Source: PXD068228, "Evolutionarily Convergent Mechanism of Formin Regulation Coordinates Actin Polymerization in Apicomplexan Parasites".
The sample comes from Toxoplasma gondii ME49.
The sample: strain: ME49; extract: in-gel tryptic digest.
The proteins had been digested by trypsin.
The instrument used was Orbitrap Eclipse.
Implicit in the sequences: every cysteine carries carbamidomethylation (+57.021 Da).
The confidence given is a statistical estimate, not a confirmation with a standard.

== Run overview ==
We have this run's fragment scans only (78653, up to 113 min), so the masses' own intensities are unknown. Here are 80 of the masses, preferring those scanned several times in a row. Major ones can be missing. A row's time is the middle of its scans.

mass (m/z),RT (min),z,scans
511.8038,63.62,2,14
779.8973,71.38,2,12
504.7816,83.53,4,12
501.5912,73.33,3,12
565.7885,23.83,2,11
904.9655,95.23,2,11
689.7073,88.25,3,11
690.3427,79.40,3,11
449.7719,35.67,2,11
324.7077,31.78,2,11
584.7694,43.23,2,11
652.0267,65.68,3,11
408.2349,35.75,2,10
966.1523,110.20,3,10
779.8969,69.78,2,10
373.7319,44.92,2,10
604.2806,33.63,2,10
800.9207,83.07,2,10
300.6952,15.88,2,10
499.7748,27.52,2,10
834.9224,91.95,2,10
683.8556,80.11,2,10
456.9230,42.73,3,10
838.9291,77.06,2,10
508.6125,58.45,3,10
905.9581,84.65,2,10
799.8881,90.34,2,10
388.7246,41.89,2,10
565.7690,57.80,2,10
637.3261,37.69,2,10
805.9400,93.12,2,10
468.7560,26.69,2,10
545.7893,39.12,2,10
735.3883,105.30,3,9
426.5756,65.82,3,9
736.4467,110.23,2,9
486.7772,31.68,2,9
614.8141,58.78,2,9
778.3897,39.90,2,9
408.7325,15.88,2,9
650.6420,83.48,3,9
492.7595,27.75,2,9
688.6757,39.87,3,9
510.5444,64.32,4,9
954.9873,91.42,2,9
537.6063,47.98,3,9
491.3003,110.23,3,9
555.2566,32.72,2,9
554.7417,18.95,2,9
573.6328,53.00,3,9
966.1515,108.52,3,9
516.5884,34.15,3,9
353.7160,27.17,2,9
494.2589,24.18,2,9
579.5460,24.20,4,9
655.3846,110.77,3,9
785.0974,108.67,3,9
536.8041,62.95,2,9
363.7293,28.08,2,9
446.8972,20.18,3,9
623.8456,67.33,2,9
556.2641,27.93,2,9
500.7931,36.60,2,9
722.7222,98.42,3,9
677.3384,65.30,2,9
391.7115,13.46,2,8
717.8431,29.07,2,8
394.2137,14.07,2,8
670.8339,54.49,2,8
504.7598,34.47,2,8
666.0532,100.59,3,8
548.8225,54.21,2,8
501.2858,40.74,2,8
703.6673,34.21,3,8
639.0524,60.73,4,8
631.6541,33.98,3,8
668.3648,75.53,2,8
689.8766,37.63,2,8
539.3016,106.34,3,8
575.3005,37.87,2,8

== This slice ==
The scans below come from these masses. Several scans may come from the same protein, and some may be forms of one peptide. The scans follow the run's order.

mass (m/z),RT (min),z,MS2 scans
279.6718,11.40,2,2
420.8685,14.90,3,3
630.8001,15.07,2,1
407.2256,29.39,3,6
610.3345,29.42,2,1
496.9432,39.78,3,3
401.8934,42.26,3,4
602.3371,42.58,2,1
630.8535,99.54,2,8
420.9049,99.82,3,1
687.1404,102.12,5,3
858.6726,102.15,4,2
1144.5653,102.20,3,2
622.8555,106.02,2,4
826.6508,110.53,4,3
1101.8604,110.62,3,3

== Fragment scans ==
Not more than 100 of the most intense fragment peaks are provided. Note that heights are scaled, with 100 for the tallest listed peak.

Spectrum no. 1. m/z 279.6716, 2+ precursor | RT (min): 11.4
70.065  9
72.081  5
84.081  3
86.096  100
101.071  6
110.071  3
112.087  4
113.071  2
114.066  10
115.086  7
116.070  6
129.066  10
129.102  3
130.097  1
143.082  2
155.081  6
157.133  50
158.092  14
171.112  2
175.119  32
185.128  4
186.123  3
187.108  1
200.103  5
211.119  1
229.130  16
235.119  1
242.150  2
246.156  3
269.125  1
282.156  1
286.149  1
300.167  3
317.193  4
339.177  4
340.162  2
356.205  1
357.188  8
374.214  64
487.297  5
Call: no peptide assigned

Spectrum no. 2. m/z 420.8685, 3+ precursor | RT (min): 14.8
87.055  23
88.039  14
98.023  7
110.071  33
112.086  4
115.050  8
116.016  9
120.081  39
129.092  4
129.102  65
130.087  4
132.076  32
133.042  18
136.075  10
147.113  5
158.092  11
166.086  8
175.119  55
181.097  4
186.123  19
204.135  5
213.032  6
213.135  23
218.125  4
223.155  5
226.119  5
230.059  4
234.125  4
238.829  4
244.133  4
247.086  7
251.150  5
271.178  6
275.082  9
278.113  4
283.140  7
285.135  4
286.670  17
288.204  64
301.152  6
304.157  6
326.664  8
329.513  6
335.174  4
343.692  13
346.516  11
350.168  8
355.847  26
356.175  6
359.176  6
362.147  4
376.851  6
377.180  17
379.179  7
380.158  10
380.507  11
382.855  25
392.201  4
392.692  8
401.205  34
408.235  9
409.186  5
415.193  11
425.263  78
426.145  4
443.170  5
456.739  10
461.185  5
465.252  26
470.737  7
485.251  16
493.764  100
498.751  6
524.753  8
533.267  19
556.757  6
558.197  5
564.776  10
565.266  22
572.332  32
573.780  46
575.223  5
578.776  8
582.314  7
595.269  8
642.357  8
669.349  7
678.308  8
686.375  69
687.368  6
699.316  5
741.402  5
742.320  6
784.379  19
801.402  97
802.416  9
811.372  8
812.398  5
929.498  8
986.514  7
Call: NCGKDNFHLR
Confidence: 99%
Protein: Ribosomal protein RPL10 (RPL10, A0A125YSQ4)
Interpreted peaks: 493.764 y8(2+); 801.402 y6; 425.263 y3; 686.375 y5; 288.204 y2; 175.119 y1; 573.780 y9(2+); 120.081 imm(F); 401.205 y6(2+); 110.071 imm(H); 572.332 y4; 465.252 y7(2+); 382.855 y9(3+); 213.135 y3(2+); 87.055 a1; 565.266 y9-NH3(2+); 186.123 int(GK); 784.379 y6-NH3; 133.042 imm(C(cam)); 286.670 y4(2+); 485.251 y8-NH3(2+); 88.039 imm(D); 343.692 y5(2+); 415.193 precursor-NH3(3+); 158.092 y1-NH3; 456.739 y7-NH3(2+); 564.776 y9-H2O(2+); 275.082 b2; 408.235 y3-NH3; 392.692 y6-NH3(2+); 929.498 y7; 669.349 y5-NH3; 986.514 y8; 247.086 a2; 271.178 y2-NH3; 301.152 int(GKD); 329.513 y8(3+); 575.223 b5; 223.155 int(HL-CO); 558.197 b5-NH3; 443.170 b4-NH3; 461.185 int(CGKD); 251.150 int(HL); 392.201 y6-H2O(2+); 285.135 int(FH); 335.174 y5-NH3(2+); 112.086 imm(R-NH3)

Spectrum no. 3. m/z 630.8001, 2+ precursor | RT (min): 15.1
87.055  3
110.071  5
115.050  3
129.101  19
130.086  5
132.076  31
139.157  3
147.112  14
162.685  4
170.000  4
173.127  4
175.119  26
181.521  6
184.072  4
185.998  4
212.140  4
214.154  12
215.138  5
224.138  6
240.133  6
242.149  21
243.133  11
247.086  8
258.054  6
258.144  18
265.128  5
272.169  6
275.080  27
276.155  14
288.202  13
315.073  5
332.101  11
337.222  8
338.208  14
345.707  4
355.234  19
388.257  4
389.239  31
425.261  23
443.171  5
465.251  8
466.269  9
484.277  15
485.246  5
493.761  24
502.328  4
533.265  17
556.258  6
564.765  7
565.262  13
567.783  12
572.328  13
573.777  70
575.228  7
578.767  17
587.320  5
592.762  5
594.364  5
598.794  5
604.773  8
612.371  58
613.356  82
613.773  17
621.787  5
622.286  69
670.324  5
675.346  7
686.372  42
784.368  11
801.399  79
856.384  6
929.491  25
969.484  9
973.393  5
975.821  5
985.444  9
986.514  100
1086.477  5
The same neutral mass as scan 2, in a different charge state and at about the same time. Shared peaks include that scan's y4, y5, y6, y7, y7(2+), y8, y8(2+) and y9(2+).
Call: NCGKDNFHLR
Confidence: 99%
Protein: Ribosomal protein RPL10 (RPL10, A0A125YSQ4)
Interpreted peaks: 986.514 y8; 801.399 y6; 573.777 y9(2+); 622.286 precursor-NH3(2+); 686.372 y5; 275.080 b2; 175.119 y1; 929.491 y7; 493.761 y8(2+); 425.261 y3; 565.262 y9-NH3(2+); 572.328 y4; 288.202 y2; 784.368 y6-NH3; 332.101 b3; 969.484 y8-NH3; 465.251 y7(2+); 247.086 a2; 564.765 y9-H2O(2+); 575.228 b5; 258.054 b2-NH3; 443.171 b4-NH3; 485.246 y8-NH3(2+); 621.787 precursor-H2O(2+); 973.393 b8; 315.073 b3-NH3; 1086.477 b9; 110.071 imm(H); 87.055 a1

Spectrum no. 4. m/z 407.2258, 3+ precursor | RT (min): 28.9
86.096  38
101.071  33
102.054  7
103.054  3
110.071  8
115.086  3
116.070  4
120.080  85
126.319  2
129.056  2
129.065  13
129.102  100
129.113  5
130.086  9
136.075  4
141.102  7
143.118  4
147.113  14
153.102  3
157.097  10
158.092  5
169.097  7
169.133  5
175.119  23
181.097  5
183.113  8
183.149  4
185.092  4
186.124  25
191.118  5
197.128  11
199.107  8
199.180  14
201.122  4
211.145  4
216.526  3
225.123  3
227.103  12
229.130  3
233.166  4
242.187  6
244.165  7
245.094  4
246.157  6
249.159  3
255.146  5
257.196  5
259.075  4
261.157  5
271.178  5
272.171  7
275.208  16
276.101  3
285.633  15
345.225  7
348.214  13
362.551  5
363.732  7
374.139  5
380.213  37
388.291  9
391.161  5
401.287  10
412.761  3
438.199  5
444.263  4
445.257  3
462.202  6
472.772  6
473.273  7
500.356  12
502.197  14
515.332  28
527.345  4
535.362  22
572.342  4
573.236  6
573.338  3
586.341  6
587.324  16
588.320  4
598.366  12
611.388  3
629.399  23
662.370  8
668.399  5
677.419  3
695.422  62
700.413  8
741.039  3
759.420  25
Call: GAFGKPM(ox)GLVAR
Confidence: 99%
Protein: Ribosomal protein RPL10 (RPL10, A0A125YSQ4)
Interpreted peaks: 120.080 imm(F); 695.422 y7-CH4SO; 86.096 imm(L/I); 380.213 y7(2+); 101.071 a2; 515.332 y5; 759.420 y7; 175.119 y1; 348.214 y7-CH4SO(2+); 129.065 b2; 598.366 y6-CH4SO; 662.370 y6; 345.225 y3; 472.772 y9(2+); 246.157 y2; 129.113 imm(R); 158.092 y1-NH3; 444.263 y8(2+); 229.130 y2-NH3

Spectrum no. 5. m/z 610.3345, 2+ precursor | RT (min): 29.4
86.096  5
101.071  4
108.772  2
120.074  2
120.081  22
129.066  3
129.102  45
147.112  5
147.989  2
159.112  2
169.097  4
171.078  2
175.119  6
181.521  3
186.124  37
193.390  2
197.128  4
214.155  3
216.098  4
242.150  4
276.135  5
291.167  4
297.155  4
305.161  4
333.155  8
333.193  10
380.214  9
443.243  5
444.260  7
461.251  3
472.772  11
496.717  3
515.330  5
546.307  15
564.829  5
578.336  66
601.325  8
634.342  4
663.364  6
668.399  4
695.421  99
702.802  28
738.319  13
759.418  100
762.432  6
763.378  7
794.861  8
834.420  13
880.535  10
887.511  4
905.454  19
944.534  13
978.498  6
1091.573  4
The same neutral mass as scan 4, in a different charge state. The peaks in common include that scan's b2, y1, y5, y7, y7(2+), y8(2+) and y9(2+).
Call: GAFGKPM(ox)GLVAR
Confidence: 99%
Protein: Ribosomal protein RPL10 (RPL10, A0A125YSQ4)
Interpreted peaks: 759.418 y7; 695.421 y7-CH4SO; 578.336 precursor-CH4SO(2+); 120.081 imm(F); 546.307 y10(2+); 944.534 y9; 472.772 y9(2+); 333.193 int(FGK); 880.535 y9-CH4SO; 380.214 y7(2+); 333.155 b4; 601.325 precursor-H2O(2+); 444.260 y8(2+); 175.119 y1; 515.330 y5; 443.243 b5-H2O; 276.135 b3; 86.096 imm(L/I); 101.071 a2; 305.161 a4; 887.511 y8; 461.251 b5; 129.066 b2
Further peaks fit a co-eluting peptide: GASVAAETLESGK, charge 2, m/z 610.31; its peaks: 147.112 y1; 216.098 b3; 291.167 y3; 634.342 y6; 834.420 y8; 905.454 y9

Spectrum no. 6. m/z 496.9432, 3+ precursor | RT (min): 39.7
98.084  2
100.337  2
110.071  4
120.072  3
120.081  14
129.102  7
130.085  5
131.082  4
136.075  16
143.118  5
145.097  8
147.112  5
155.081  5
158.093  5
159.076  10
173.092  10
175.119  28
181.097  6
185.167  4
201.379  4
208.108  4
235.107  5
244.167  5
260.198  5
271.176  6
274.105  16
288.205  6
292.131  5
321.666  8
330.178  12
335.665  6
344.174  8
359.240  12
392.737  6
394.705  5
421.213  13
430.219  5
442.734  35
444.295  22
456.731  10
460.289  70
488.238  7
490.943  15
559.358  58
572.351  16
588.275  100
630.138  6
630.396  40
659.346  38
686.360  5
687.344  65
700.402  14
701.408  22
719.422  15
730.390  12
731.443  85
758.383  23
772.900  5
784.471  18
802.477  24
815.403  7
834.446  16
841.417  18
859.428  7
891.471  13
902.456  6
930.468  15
Call: TRESNVATAVTALR
Confidence: 99%
Protein: Ribosomal protein RPL10 (RPL10, A0A125YSQ4)
Interpreted peaks: 588.275 b5; 731.443 y7; 460.289 y4; 687.344 b6; 559.358 y5; 630.396 y6; 659.346 a6; 175.119 y1; 802.477 y8; 758.383 b7; 784.471 y8-H2O; 841.417 b8-H2O; 930.468 b9; 490.943 precursor-H2O(3+); 421.213 b8-H2O(2+); 730.390 a7; 359.240 y3; 173.092 int(AT); 456.731 b9-H2O(2+); 145.097 int(AT-CO); 344.174 b6(2+); 859.428 b8; 335.665 b6-NH3(2+); 271.176 y2-NH3; 288.205 y2; 392.737 y8-H2O(2+); 155.081 int(AT-H2O); 158.093 y1-NH3; 430.219 b8(2+)

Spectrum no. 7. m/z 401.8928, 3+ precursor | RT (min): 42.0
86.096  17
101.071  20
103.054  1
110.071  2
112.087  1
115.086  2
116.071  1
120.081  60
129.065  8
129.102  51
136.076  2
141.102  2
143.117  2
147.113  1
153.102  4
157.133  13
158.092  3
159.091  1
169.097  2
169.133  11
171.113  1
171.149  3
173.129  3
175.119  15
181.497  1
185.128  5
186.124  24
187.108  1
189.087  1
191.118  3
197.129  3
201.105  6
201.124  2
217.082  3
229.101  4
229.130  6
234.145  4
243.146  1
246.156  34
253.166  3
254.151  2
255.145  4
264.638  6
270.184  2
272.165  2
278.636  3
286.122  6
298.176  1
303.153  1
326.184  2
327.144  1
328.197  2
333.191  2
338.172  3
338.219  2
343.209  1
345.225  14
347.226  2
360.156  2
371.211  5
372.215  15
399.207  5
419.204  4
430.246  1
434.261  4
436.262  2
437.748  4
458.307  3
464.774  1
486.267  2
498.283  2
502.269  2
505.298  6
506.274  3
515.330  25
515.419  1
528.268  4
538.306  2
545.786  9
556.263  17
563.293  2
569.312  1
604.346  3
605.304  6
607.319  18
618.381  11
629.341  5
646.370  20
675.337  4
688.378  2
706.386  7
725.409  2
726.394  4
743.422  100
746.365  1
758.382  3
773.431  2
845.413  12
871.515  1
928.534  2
Against scan 5, this peptide measures about 16.00 Da lighter. Recurring here: that scan's b2, y1 and y5. Shifted by that mass, divided by the ion's charge: that scan's y7 to 743.422, y7(2+) to 372.215, y8 to 871.515, y8(2+) to 436.262, y9 to 928.534.
Call: GAFGKPMGLVAR
Confidence: 99%
Protein: Ribosomal protein RPL10 (RPL10, A0A125YSQ4)
Interpreted peaks: 743.422 y7; 120.081 imm(F); 246.156 y2; 515.330 y5; 186.124 int(GK); 646.370 y6; 101.071 a2; 86.096 imm(L/I); 372.215 y7(2+); 175.119 y1; 345.225 y3; 129.065 b2; 201.105 int(PM-CO); 229.130 y2-NH3; 286.122 int(PMG); 399.207 int(PMGL); 629.341 y6-NH3; 229.101 int(PM); 726.394 y7-NH3; 158.092 y1-NH3; 506.274 b11-H2O(2+); 458.307 y4; 436.262 y8(2+); 333.191 int(FGK); 328.197 y3-NH3; 143.117 int(GL-CO); 928.534 y9; 538.306 y10(2+); 871.515 y8; 171.113 int(GL); 430.246 int(FGKP); 569.312 int(PMGLVA); 112.087 imm(R-NH3); 464.774 y9(2+); 746.365 b8
Further peaks fit a co-eluting peptide: ALLASLSK, charge 2, m/z 401.76; its peaks: 147.113 y1; 185.128 b2; 234.145 y2; 347.226 y3; 434.261 y4; 505.298 y5; 618.381 y6

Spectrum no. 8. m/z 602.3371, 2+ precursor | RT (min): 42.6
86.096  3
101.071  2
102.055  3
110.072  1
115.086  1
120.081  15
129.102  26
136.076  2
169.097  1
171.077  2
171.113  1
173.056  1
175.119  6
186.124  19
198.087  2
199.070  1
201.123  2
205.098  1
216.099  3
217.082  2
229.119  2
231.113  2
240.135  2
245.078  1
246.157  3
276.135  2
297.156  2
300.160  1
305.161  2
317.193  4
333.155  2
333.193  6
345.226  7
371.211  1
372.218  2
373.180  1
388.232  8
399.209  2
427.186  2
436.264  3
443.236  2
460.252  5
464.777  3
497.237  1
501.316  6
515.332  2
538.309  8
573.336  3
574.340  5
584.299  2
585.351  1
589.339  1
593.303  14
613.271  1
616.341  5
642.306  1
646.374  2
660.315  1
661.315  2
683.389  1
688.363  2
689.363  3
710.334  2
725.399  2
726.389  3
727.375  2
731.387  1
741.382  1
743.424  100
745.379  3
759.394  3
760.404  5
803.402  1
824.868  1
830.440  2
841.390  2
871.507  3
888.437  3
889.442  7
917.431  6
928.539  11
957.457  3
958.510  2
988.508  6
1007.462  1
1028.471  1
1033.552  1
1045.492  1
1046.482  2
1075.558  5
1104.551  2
The same neutral mass as scan 7, at another charge. Shared peaks include scan 7's y6, y7, y7(2+), y8, y8(2+), y9, y9(2+) and y10(2+).
Call: GAFGKPMGLVAR
Confidence: 99%
Protein: Ribosomal protein RPL10 (RPL10, A0A125YSQ4)
Interpreted peaks: 743.424 y7; 186.124 int(GK); 120.081 imm(F); 928.539 y9; 538.309 y10(2+); 345.226 y3; 333.193 int(FGK); 175.119 y1; 871.507 y8; 86.096 imm(L/I); 246.157 y2; 436.264 y8(2+); 464.777 y9(2+); 726.389 y7-NH3; 443.236 b5-H2O; 646.374 y6; 515.332 y5; 372.218 y7(2+); 276.135 b3; 958.510 b10; 399.209 int(PMGL); 305.161 a4; 333.155 b4; 101.071 a2; 205.098 int(FG); 171.113 int(GL)

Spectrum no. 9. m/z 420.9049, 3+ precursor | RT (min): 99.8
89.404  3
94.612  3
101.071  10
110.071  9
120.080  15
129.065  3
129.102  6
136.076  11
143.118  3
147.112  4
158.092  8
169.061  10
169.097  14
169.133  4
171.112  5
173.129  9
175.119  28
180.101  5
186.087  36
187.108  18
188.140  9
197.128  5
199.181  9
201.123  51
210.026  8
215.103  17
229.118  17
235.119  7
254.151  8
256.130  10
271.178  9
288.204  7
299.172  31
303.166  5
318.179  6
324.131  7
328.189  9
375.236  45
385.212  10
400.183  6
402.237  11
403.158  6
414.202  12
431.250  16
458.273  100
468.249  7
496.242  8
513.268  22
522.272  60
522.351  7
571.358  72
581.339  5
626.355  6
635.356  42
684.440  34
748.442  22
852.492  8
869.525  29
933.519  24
Call: VDIGQILM(ox)SIR
Confidence: 99%
Protein: Ribosomal protein RPL10 (RPL10, A0A125YSQ4)
Interpreted peaks: 458.273 y4-CH4SO; 571.358 y5-CH4SO; 522.272 y4; 375.236 y3; 635.356 y5; 684.440 y6-CH4SO; 299.172 int(IGQ); 869.525 y8-CH4SO; 175.119 y1; 933.519 y8; 748.442 y6; 513.268 b5; 187.108 a2; 215.103 b2; 414.202 int(DIGQ); 101.071 imm(Q); 385.212 b4; 271.178 y2-NH3; 328.189 b3; 158.092 y1-NH3; 496.242 b5-NH3; 288.204 y2; 626.355 b6; 318.179 y5(2+)

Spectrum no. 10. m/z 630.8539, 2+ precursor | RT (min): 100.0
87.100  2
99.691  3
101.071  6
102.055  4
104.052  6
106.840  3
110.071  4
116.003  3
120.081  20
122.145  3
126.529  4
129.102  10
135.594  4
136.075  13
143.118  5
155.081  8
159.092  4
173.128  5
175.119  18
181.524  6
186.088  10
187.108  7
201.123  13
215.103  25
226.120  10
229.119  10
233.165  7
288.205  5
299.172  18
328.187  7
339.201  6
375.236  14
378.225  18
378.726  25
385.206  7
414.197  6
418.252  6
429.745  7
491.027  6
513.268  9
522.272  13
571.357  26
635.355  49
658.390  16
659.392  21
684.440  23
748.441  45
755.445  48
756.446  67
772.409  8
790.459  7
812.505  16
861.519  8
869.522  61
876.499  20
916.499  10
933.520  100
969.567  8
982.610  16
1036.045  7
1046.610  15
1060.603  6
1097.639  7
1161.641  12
Same neutral mass as scan 9, in a different charge state and at about the same time. The peaks in common include that scan's b5, y1, y2, y3, y4, y5, y6 and y8.
Call: VDIGQILM(ox)SIR
Confidence: 99%
Protein: Ribosomal protein RPL10 (RPL10, A0A125YSQ4)
Interpreted peaks: 933.520 y8; 869.522 y8-CH4SO; 635.355 y5; 748.441 y6; 571.357 y5-CH4SO; 215.103 b2; 684.440 y6-CH4SO; 876.499 y7; 299.172 int(IGQ); 175.119 y1; 982.610 y9-CH4SO; 812.505 y7-CH4SO; 1046.610 y9; 375.236 y3; 522.272 y4; 1161.641 y10; 916.499 y8-NH3; 513.268 b5; 187.108 a2; 429.745 y7-H2O(2+); 385.206 b4; 328.187 b3; 1097.639 y10-CH4SO; 104.052 imm(M); 414.197 int(DIGQ); 101.071 imm(Q); 288.205 y2

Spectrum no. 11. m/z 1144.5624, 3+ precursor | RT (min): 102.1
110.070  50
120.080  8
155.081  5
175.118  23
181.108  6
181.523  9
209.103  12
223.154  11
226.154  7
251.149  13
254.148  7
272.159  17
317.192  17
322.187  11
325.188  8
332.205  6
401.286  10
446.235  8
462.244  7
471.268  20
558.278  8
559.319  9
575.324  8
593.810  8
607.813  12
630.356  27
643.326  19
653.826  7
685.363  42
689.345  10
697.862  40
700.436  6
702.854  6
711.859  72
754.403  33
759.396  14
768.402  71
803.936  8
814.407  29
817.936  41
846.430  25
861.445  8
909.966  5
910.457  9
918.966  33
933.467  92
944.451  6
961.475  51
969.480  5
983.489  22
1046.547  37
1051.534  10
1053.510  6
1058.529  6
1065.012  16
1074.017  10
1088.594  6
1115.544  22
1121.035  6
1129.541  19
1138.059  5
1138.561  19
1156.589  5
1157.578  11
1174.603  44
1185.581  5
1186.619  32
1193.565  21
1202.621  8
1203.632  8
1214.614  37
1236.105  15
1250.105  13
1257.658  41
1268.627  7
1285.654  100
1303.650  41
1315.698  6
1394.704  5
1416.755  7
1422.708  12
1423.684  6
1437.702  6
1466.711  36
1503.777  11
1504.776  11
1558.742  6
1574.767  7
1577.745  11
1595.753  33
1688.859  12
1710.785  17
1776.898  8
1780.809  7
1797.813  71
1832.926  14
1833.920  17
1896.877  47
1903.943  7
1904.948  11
Call: KRADVDEFPGVAHLVSDEYEQISSEALEAAR
Confidence: 99%
Protein: Ribosomal protein RPL10 (RPL10, A0A125YSQ4)
Interpreted peaks: 1285.654 b12; 933.467 y9; 711.859 b13(2+); 1797.813 y16; 768.402 b14(2+); 961.475 b8; 110.070 imm(H); 1896.877 y17; 1174.603 y11; 685.363 b6; 817.936 b15(2+); 1257.658 a12; 1303.650 y12; 1046.547 y10; 1214.614 b11; 1466.711 y13; 918.966 b17(2+); 1595.753 y14; 1186.619 a11; 814.407 b7; 630.356 y6; 846.430 y8; 175.118 y1; 983.489 b18(2+); 1115.544 b10; 1193.565 b21(2+); 471.268 b4; 643.326 b12(2+); 1138.561 precursor-H2O(3+); 1129.541 b20(2+); 1710.785 y15; 317.192 y3; 1065.012 b19(2+); 1236.105 y23(2+); 759.396 y7; 251.149 int(HL); 1250.105 b22(2+); 607.813 b11(2+); 209.103 int(AH); 1422.708 b13; 1157.578 y11-NH3; 1577.745 y14-H2O; 223.154 int(HL-CO); 322.187 int(AHL); 1074.017 y19(2+); 910.457 b17-NH3(2+); 559.319 y5; 325.188 int(PGVA); 861.445 b16(2+); 446.235 y4; 120.080 imm(F); 558.278 b10(2+); 462.244 int(PGVAH); 254.148 int(PGV); 1268.627 b12-NH3; 702.854 b13-H2O(2+); 1121.035 b20-NH3(2+); 1058.529 b9; 181.108 int(AH-CO); 944.451 b8-NH3; 155.081 int(PG); 909.966 b17-H2O(2+); 1156.589 y11-H2O

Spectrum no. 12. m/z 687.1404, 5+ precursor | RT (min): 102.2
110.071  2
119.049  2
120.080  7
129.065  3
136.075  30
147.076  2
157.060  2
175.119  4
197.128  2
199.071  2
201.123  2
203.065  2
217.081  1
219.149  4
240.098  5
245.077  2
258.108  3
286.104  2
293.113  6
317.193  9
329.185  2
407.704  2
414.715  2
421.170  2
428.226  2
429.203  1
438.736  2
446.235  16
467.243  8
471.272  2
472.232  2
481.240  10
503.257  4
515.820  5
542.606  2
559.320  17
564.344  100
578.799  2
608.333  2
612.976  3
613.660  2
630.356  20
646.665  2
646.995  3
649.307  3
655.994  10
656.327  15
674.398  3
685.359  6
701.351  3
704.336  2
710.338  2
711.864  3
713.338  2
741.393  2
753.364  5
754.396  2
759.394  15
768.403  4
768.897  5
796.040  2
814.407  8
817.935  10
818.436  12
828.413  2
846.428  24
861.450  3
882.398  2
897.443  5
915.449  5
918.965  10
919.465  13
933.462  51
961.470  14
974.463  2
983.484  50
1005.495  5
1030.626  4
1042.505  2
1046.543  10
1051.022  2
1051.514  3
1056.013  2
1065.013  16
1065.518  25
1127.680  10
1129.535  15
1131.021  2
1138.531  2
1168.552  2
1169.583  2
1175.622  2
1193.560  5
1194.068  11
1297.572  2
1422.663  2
Same neutral mass as scan 11, at another charge and at about the same time. Recurring here: scan 11's y3, y4, y5, y6, y7, y8, y9 and y10.
Call: KRADVDEFPGVAHLVSDEYEQISSEALEAAR
Confidence: 99%
Protein: Ribosomal protein RPL10 (RPL10, A0A125YSQ4)
Interpreted peaks: 933.462 y9; 983.484 b18(2+); 136.075 imm(Y); 1065.518 y19-NH3(2+); 846.428 y8; 630.356 y6; 559.320 y5; 1065.013 b19(2+); 446.235 y4; 656.327 b18(3+) iso1; 1129.535 b20(2+); 759.394 y7; 961.470 b8; 919.465 b17(2+) iso1; 818.436 b15(2+) iso1; 1194.068 b21(2+) iso1; 1046.543 y10; 481.240 b8(2+); 655.994 b18(3+); 817.935 b15(2+); 918.965 b17(2+); 317.193 y3; 467.243 y9(2+); 814.407 b7; 120.080 imm(F); 685.359 b6; 293.113 int(EY); 1005.495 y18(2+); 915.449 y9-H2O; 753.364 b20(3+); 768.897 b14(2+) iso1; 1193.560 b21(2+); 240.098 int(EQ-H2O); 768.403 b14(2+); 175.119 y1; 258.108 int(EQ); 612.976 b17(3+); 861.450 b16(2+); 711.864 b13(2+); 974.463 b18-H2O(2+); 1056.013 b19-H2O(2+); 796.040 b21(3+); 421.170 int(YEQ); 414.715 y8-H2O(2+); 245.077 int(DE); 828.413 y8-H2O; 472.232 b8-H2O(2+); 578.799 y11-H2O(2+); 201.123 int(IS); 199.071 int(SE-H2O); 407.704 b7(2+); 741.393 y7-H2O; 710.338 b19(3+); 1422.663 y26-H2O(2+); 203.065 int(SD); 471.272 b4; 428.226 y4-H2O; 110.071 imm(H); 429.203 y4-NH3; 217.081 int(SE)

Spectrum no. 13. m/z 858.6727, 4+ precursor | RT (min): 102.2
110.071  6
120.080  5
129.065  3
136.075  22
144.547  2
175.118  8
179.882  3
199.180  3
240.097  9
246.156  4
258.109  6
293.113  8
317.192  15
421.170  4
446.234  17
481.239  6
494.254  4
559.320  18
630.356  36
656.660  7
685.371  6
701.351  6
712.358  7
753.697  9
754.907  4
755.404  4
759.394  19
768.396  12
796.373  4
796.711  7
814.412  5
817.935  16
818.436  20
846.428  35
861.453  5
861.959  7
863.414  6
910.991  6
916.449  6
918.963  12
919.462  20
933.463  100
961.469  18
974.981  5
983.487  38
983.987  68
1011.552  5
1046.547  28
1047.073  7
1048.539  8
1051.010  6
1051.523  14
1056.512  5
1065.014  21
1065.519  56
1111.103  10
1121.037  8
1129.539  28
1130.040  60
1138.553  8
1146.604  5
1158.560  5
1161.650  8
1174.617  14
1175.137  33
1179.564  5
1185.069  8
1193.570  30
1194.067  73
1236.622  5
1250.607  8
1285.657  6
Same neutral mass as scan 11, at another charge and at about the same time. Shared peaks include scan 11's y4, y5, y6, y7, y8, y9, y10 and y11.
Call: KRADVDEFPGVAHLVSDEYEQISSEALEAAR
Confidence: 99%
Protein: Ribosomal protein RPL10 (RPL10, A0A125YSQ4)
Interpreted peaks: 933.463 y9; 1194.067 b21(2+) iso1; 983.987 b18(2+) iso1; 1130.040 b20(2+) iso1; 1065.519 y19-NH3(2+); 983.487 b18(2+); 630.356 y6; 846.428 y8; 1193.570 b21(2+); 1046.547 y10; 1129.539 b20(2+); 136.075 imm(Y); 1065.014 b19(2+); 818.436 b15(2+) iso1; 919.462 b17(2+) iso1; 759.394 y7; 559.320 y5; 961.469 b8; 446.234 y4; 817.935 b15(2+); 317.192 y3; 1174.617 y11; 918.963 b17(2+); 768.396 b14(2+); 240.097 int(EQ-H2O); 1185.069 b21-NH3(2+); 1121.037 b20-NH3(2+); 293.113 int(EY); 175.118 y1; 861.959 b16(2+) iso1; 258.109 int(EQ); 916.449 y25(3+); 685.371 b6; 481.239 b8(2+); 1285.657 b12; 110.071 imm(H); 814.412 b7; 120.080 imm(F); 1056.512 b19-NH3(2+); 861.453 b16(2+); 974.981 b18-NH3(2+); 421.170 int(YEQ); 246.156 y2

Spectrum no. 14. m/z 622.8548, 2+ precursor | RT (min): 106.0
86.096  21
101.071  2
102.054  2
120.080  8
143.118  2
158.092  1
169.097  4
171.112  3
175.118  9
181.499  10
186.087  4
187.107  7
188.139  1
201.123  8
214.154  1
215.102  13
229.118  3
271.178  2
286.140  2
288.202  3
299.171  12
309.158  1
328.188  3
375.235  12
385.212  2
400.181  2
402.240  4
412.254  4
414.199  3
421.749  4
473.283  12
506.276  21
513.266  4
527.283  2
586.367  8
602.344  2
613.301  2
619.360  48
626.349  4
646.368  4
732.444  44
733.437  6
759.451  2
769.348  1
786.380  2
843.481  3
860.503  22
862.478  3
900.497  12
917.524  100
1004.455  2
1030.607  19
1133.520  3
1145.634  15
Against scan 9, the neutral mass is about 16.00 Da lighter. Recurring here: scan 9's b2, b3, b4, b5, b6, y1, y2 and y3. Moved by the same mass: that scan's y4 to 506.276, y5 to 619.360, y6 to 732.444, y8 to 917.524.
Call: VDIGQILMSIR
Confidence: 99%
Protein: Ribosomal protein RPL10 (RPL10, A0A125YSQ4)
Interpreted peaks: 917.524 y8; 619.360 y5; 732.444 y6; 860.503 y7; 506.276 y4; 86.096 imm(L/I); 1030.607 y9; 1145.634 y10; 215.102 b2; 900.497 y8-NH3; 299.171 int(IGQ); 375.235 y3; 175.118 y1; 201.123 int(SI); 187.107 a2; 513.266 b5; 186.087 int(GQ); 412.254 int(IGQI); 421.749 y7-H2O(2+); 626.349 b6; 414.199 int(DIGQ); 328.188 b3; 288.202 y2; 171.112 int(IG); 843.481 y7-NH3; 229.118 int(DI); 286.140 int(DIG); 271.178 y2-NH3; 385.212 b4; 101.071 imm(Q); 143.118 int(IG-CO); 158.092 y1-NH3

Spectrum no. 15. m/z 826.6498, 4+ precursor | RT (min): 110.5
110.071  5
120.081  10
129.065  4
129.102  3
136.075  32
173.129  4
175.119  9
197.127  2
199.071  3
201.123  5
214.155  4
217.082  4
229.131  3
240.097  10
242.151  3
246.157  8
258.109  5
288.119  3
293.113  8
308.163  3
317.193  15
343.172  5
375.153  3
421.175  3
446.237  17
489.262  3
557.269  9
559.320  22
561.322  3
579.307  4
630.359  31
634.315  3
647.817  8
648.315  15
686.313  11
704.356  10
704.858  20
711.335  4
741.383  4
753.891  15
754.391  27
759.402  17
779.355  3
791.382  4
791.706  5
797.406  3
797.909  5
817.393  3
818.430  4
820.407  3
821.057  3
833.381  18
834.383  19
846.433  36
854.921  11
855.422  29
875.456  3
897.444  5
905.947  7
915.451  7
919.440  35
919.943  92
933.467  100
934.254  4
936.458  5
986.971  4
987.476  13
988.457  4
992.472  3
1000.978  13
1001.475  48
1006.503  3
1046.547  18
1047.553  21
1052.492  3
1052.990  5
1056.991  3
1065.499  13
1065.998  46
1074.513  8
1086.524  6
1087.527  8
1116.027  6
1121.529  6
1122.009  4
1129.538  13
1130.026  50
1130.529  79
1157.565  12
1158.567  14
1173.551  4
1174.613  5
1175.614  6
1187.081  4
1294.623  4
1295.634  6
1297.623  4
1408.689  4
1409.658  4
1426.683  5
Against scan 13, the neutral mass is about 128.09 Da lighter. Shared peaks include that scan's y4, y5, y6, y7, y8, y9, y10 and y11. Shifted by that mass, divided by the ion's charge: scan 13's b6 to 557.269 (b5 here), b7 to 686.313 (b6 here), b8 to 833.381 (b7 here), b12 to 1157.565 (b11 here), b14(2+) to 704.356 (b13(2+) here).
Call: RADVDEFPGVAHLVSDEYEQISSEALEAAR
Confidence: 99%
Protein: Ribosomal protein RPL10 (RPL10, A0A125YSQ4)
Interpreted peaks: 933.467 y9; 846.433 y8; 919.440 b17(2+); 136.075 imm(Y); 630.359 y6; 754.391 b14(2+) iso1; 559.320 y5; 1047.553 y10 iso1; 834.383 b7 iso1; 833.381 b7; 1046.547 y10; 446.237 y4; 759.402 y7; 753.891 b14(2+); 317.193 y3; 1158.567 b11 iso1; 1065.499 b19(2+); 1000.978 b18(2+); 1157.565 b11; 686.313 b6; 854.921 b16(2+); 120.081 imm(F); 240.097 int(EQ-H2O); 704.356 b13(2+); 557.269 b5; 175.119 y1; 293.113 int(EY); 246.157 y2; 647.817 b12(2+); 915.451 y9-H2O; 1086.524 b10; 1175.614 y11 iso1; 797.909 b15(2+) iso1; 1174.613 y11; 258.109 int(EQ); 201.123 int(IS); 110.071 imm(H); 343.172 b3; 217.082 int(SE); 214.155 int(QI-CO); 173.129 int(IS-CO); 1294.623 b12; 797.406 b15(2+); 1056.991 b19-NH3(2+); 288.119 int(SEA); 375.153 int(SSEA); 242.151 int(QI); 421.175 int(YEQ); 229.131 y2-NH3; 199.071 int(SE-H2O)

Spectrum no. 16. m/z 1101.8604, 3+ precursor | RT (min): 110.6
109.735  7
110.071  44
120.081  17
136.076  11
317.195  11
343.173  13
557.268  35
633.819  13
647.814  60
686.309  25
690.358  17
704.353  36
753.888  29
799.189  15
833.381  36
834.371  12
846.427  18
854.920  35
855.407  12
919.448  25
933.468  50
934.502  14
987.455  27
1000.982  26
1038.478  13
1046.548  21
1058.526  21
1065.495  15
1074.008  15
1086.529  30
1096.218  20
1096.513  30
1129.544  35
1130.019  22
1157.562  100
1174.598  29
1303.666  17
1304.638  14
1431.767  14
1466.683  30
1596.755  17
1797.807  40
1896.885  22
The same neutral mass as scan 15, in a different charge state and at about the same time. Shared peaks include that scan's b17(2+), b18(2+), b19(2+), y3, y8, y9, y10 and y11.
Call: RADVDEFPGVAHLVSDEYEQISSEALEAAR
Confidence: 99%
Protein: Ribosomal protein RPL10 (RPL10, A0A125YSQ4)
Interpreted peaks: 1157.562 b11; 647.814 b12(2+); 933.468 y9; 110.071 imm(H); 1797.807 y16; 704.353 b13(2+); 833.381 b7; 854.920 b16(2+); 557.268 b5; 1086.529 b10; 1174.598 y11; 753.888 b14(2+); 987.455 b9; 1000.982 b18(2+); 919.448 b17(2+); 686.309 b6; 1896.885 y17; 1058.526 a10; 1046.548 y10; 846.427 y8; 120.081 imm(F); 1303.666 y12; 1065.495 b19(2+); 1074.008 y19(2+); 343.173 b3; 136.076 imm(Y); 317.195 y3

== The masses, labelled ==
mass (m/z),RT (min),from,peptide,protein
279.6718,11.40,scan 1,not assigned,-
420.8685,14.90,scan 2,NCGKDNFHLR,RPL10
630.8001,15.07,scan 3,NCGKDNFHLR,RPL10
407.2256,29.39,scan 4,GAFGKPM(ox)GLVAR,RPL10
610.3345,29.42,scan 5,GAFGKPM(ox)GLVAR,RPL10
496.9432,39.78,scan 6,TRESNVATAVTALR,RPL10
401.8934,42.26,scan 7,GAFGKPMGLVAR,RPL10
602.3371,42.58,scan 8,GAFGKPMGLVAR,RPL10
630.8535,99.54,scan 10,VDIGQILM(ox)SIR,RPL10
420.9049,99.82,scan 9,VDIGQILM(ox)SIR,RPL10
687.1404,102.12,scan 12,KRADVDEFPGVAHLVSDEYEQISSEALEAAR,RPL10
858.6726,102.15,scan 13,KRADVDEFPGVAHLVSDEYEQISSEALEAAR,RPL10
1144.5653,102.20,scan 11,KRADVDEFPGVAHLVSDEYEQISSEALEAAR,RPL10
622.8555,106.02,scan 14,VDIGQILMSIR,RPL10
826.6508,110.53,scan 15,RADVDEFPGVAHLVSDEYEQISSEALEAAR,RPL10
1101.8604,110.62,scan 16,RADVDEFPGVAHLVSDEYEQISSEALEAAR,RPL10

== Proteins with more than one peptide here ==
- Scans 2, 3, 4, 5, 6, 7, 8, 9, 10, 11, 12, 13, 14, 15 and 16: 6 peptides of Ribosomal protein RPL10 (RPL10, A0A125YSQ4). These scans cover residues 39-69, 79-88 and 117-153 of its 221 residues.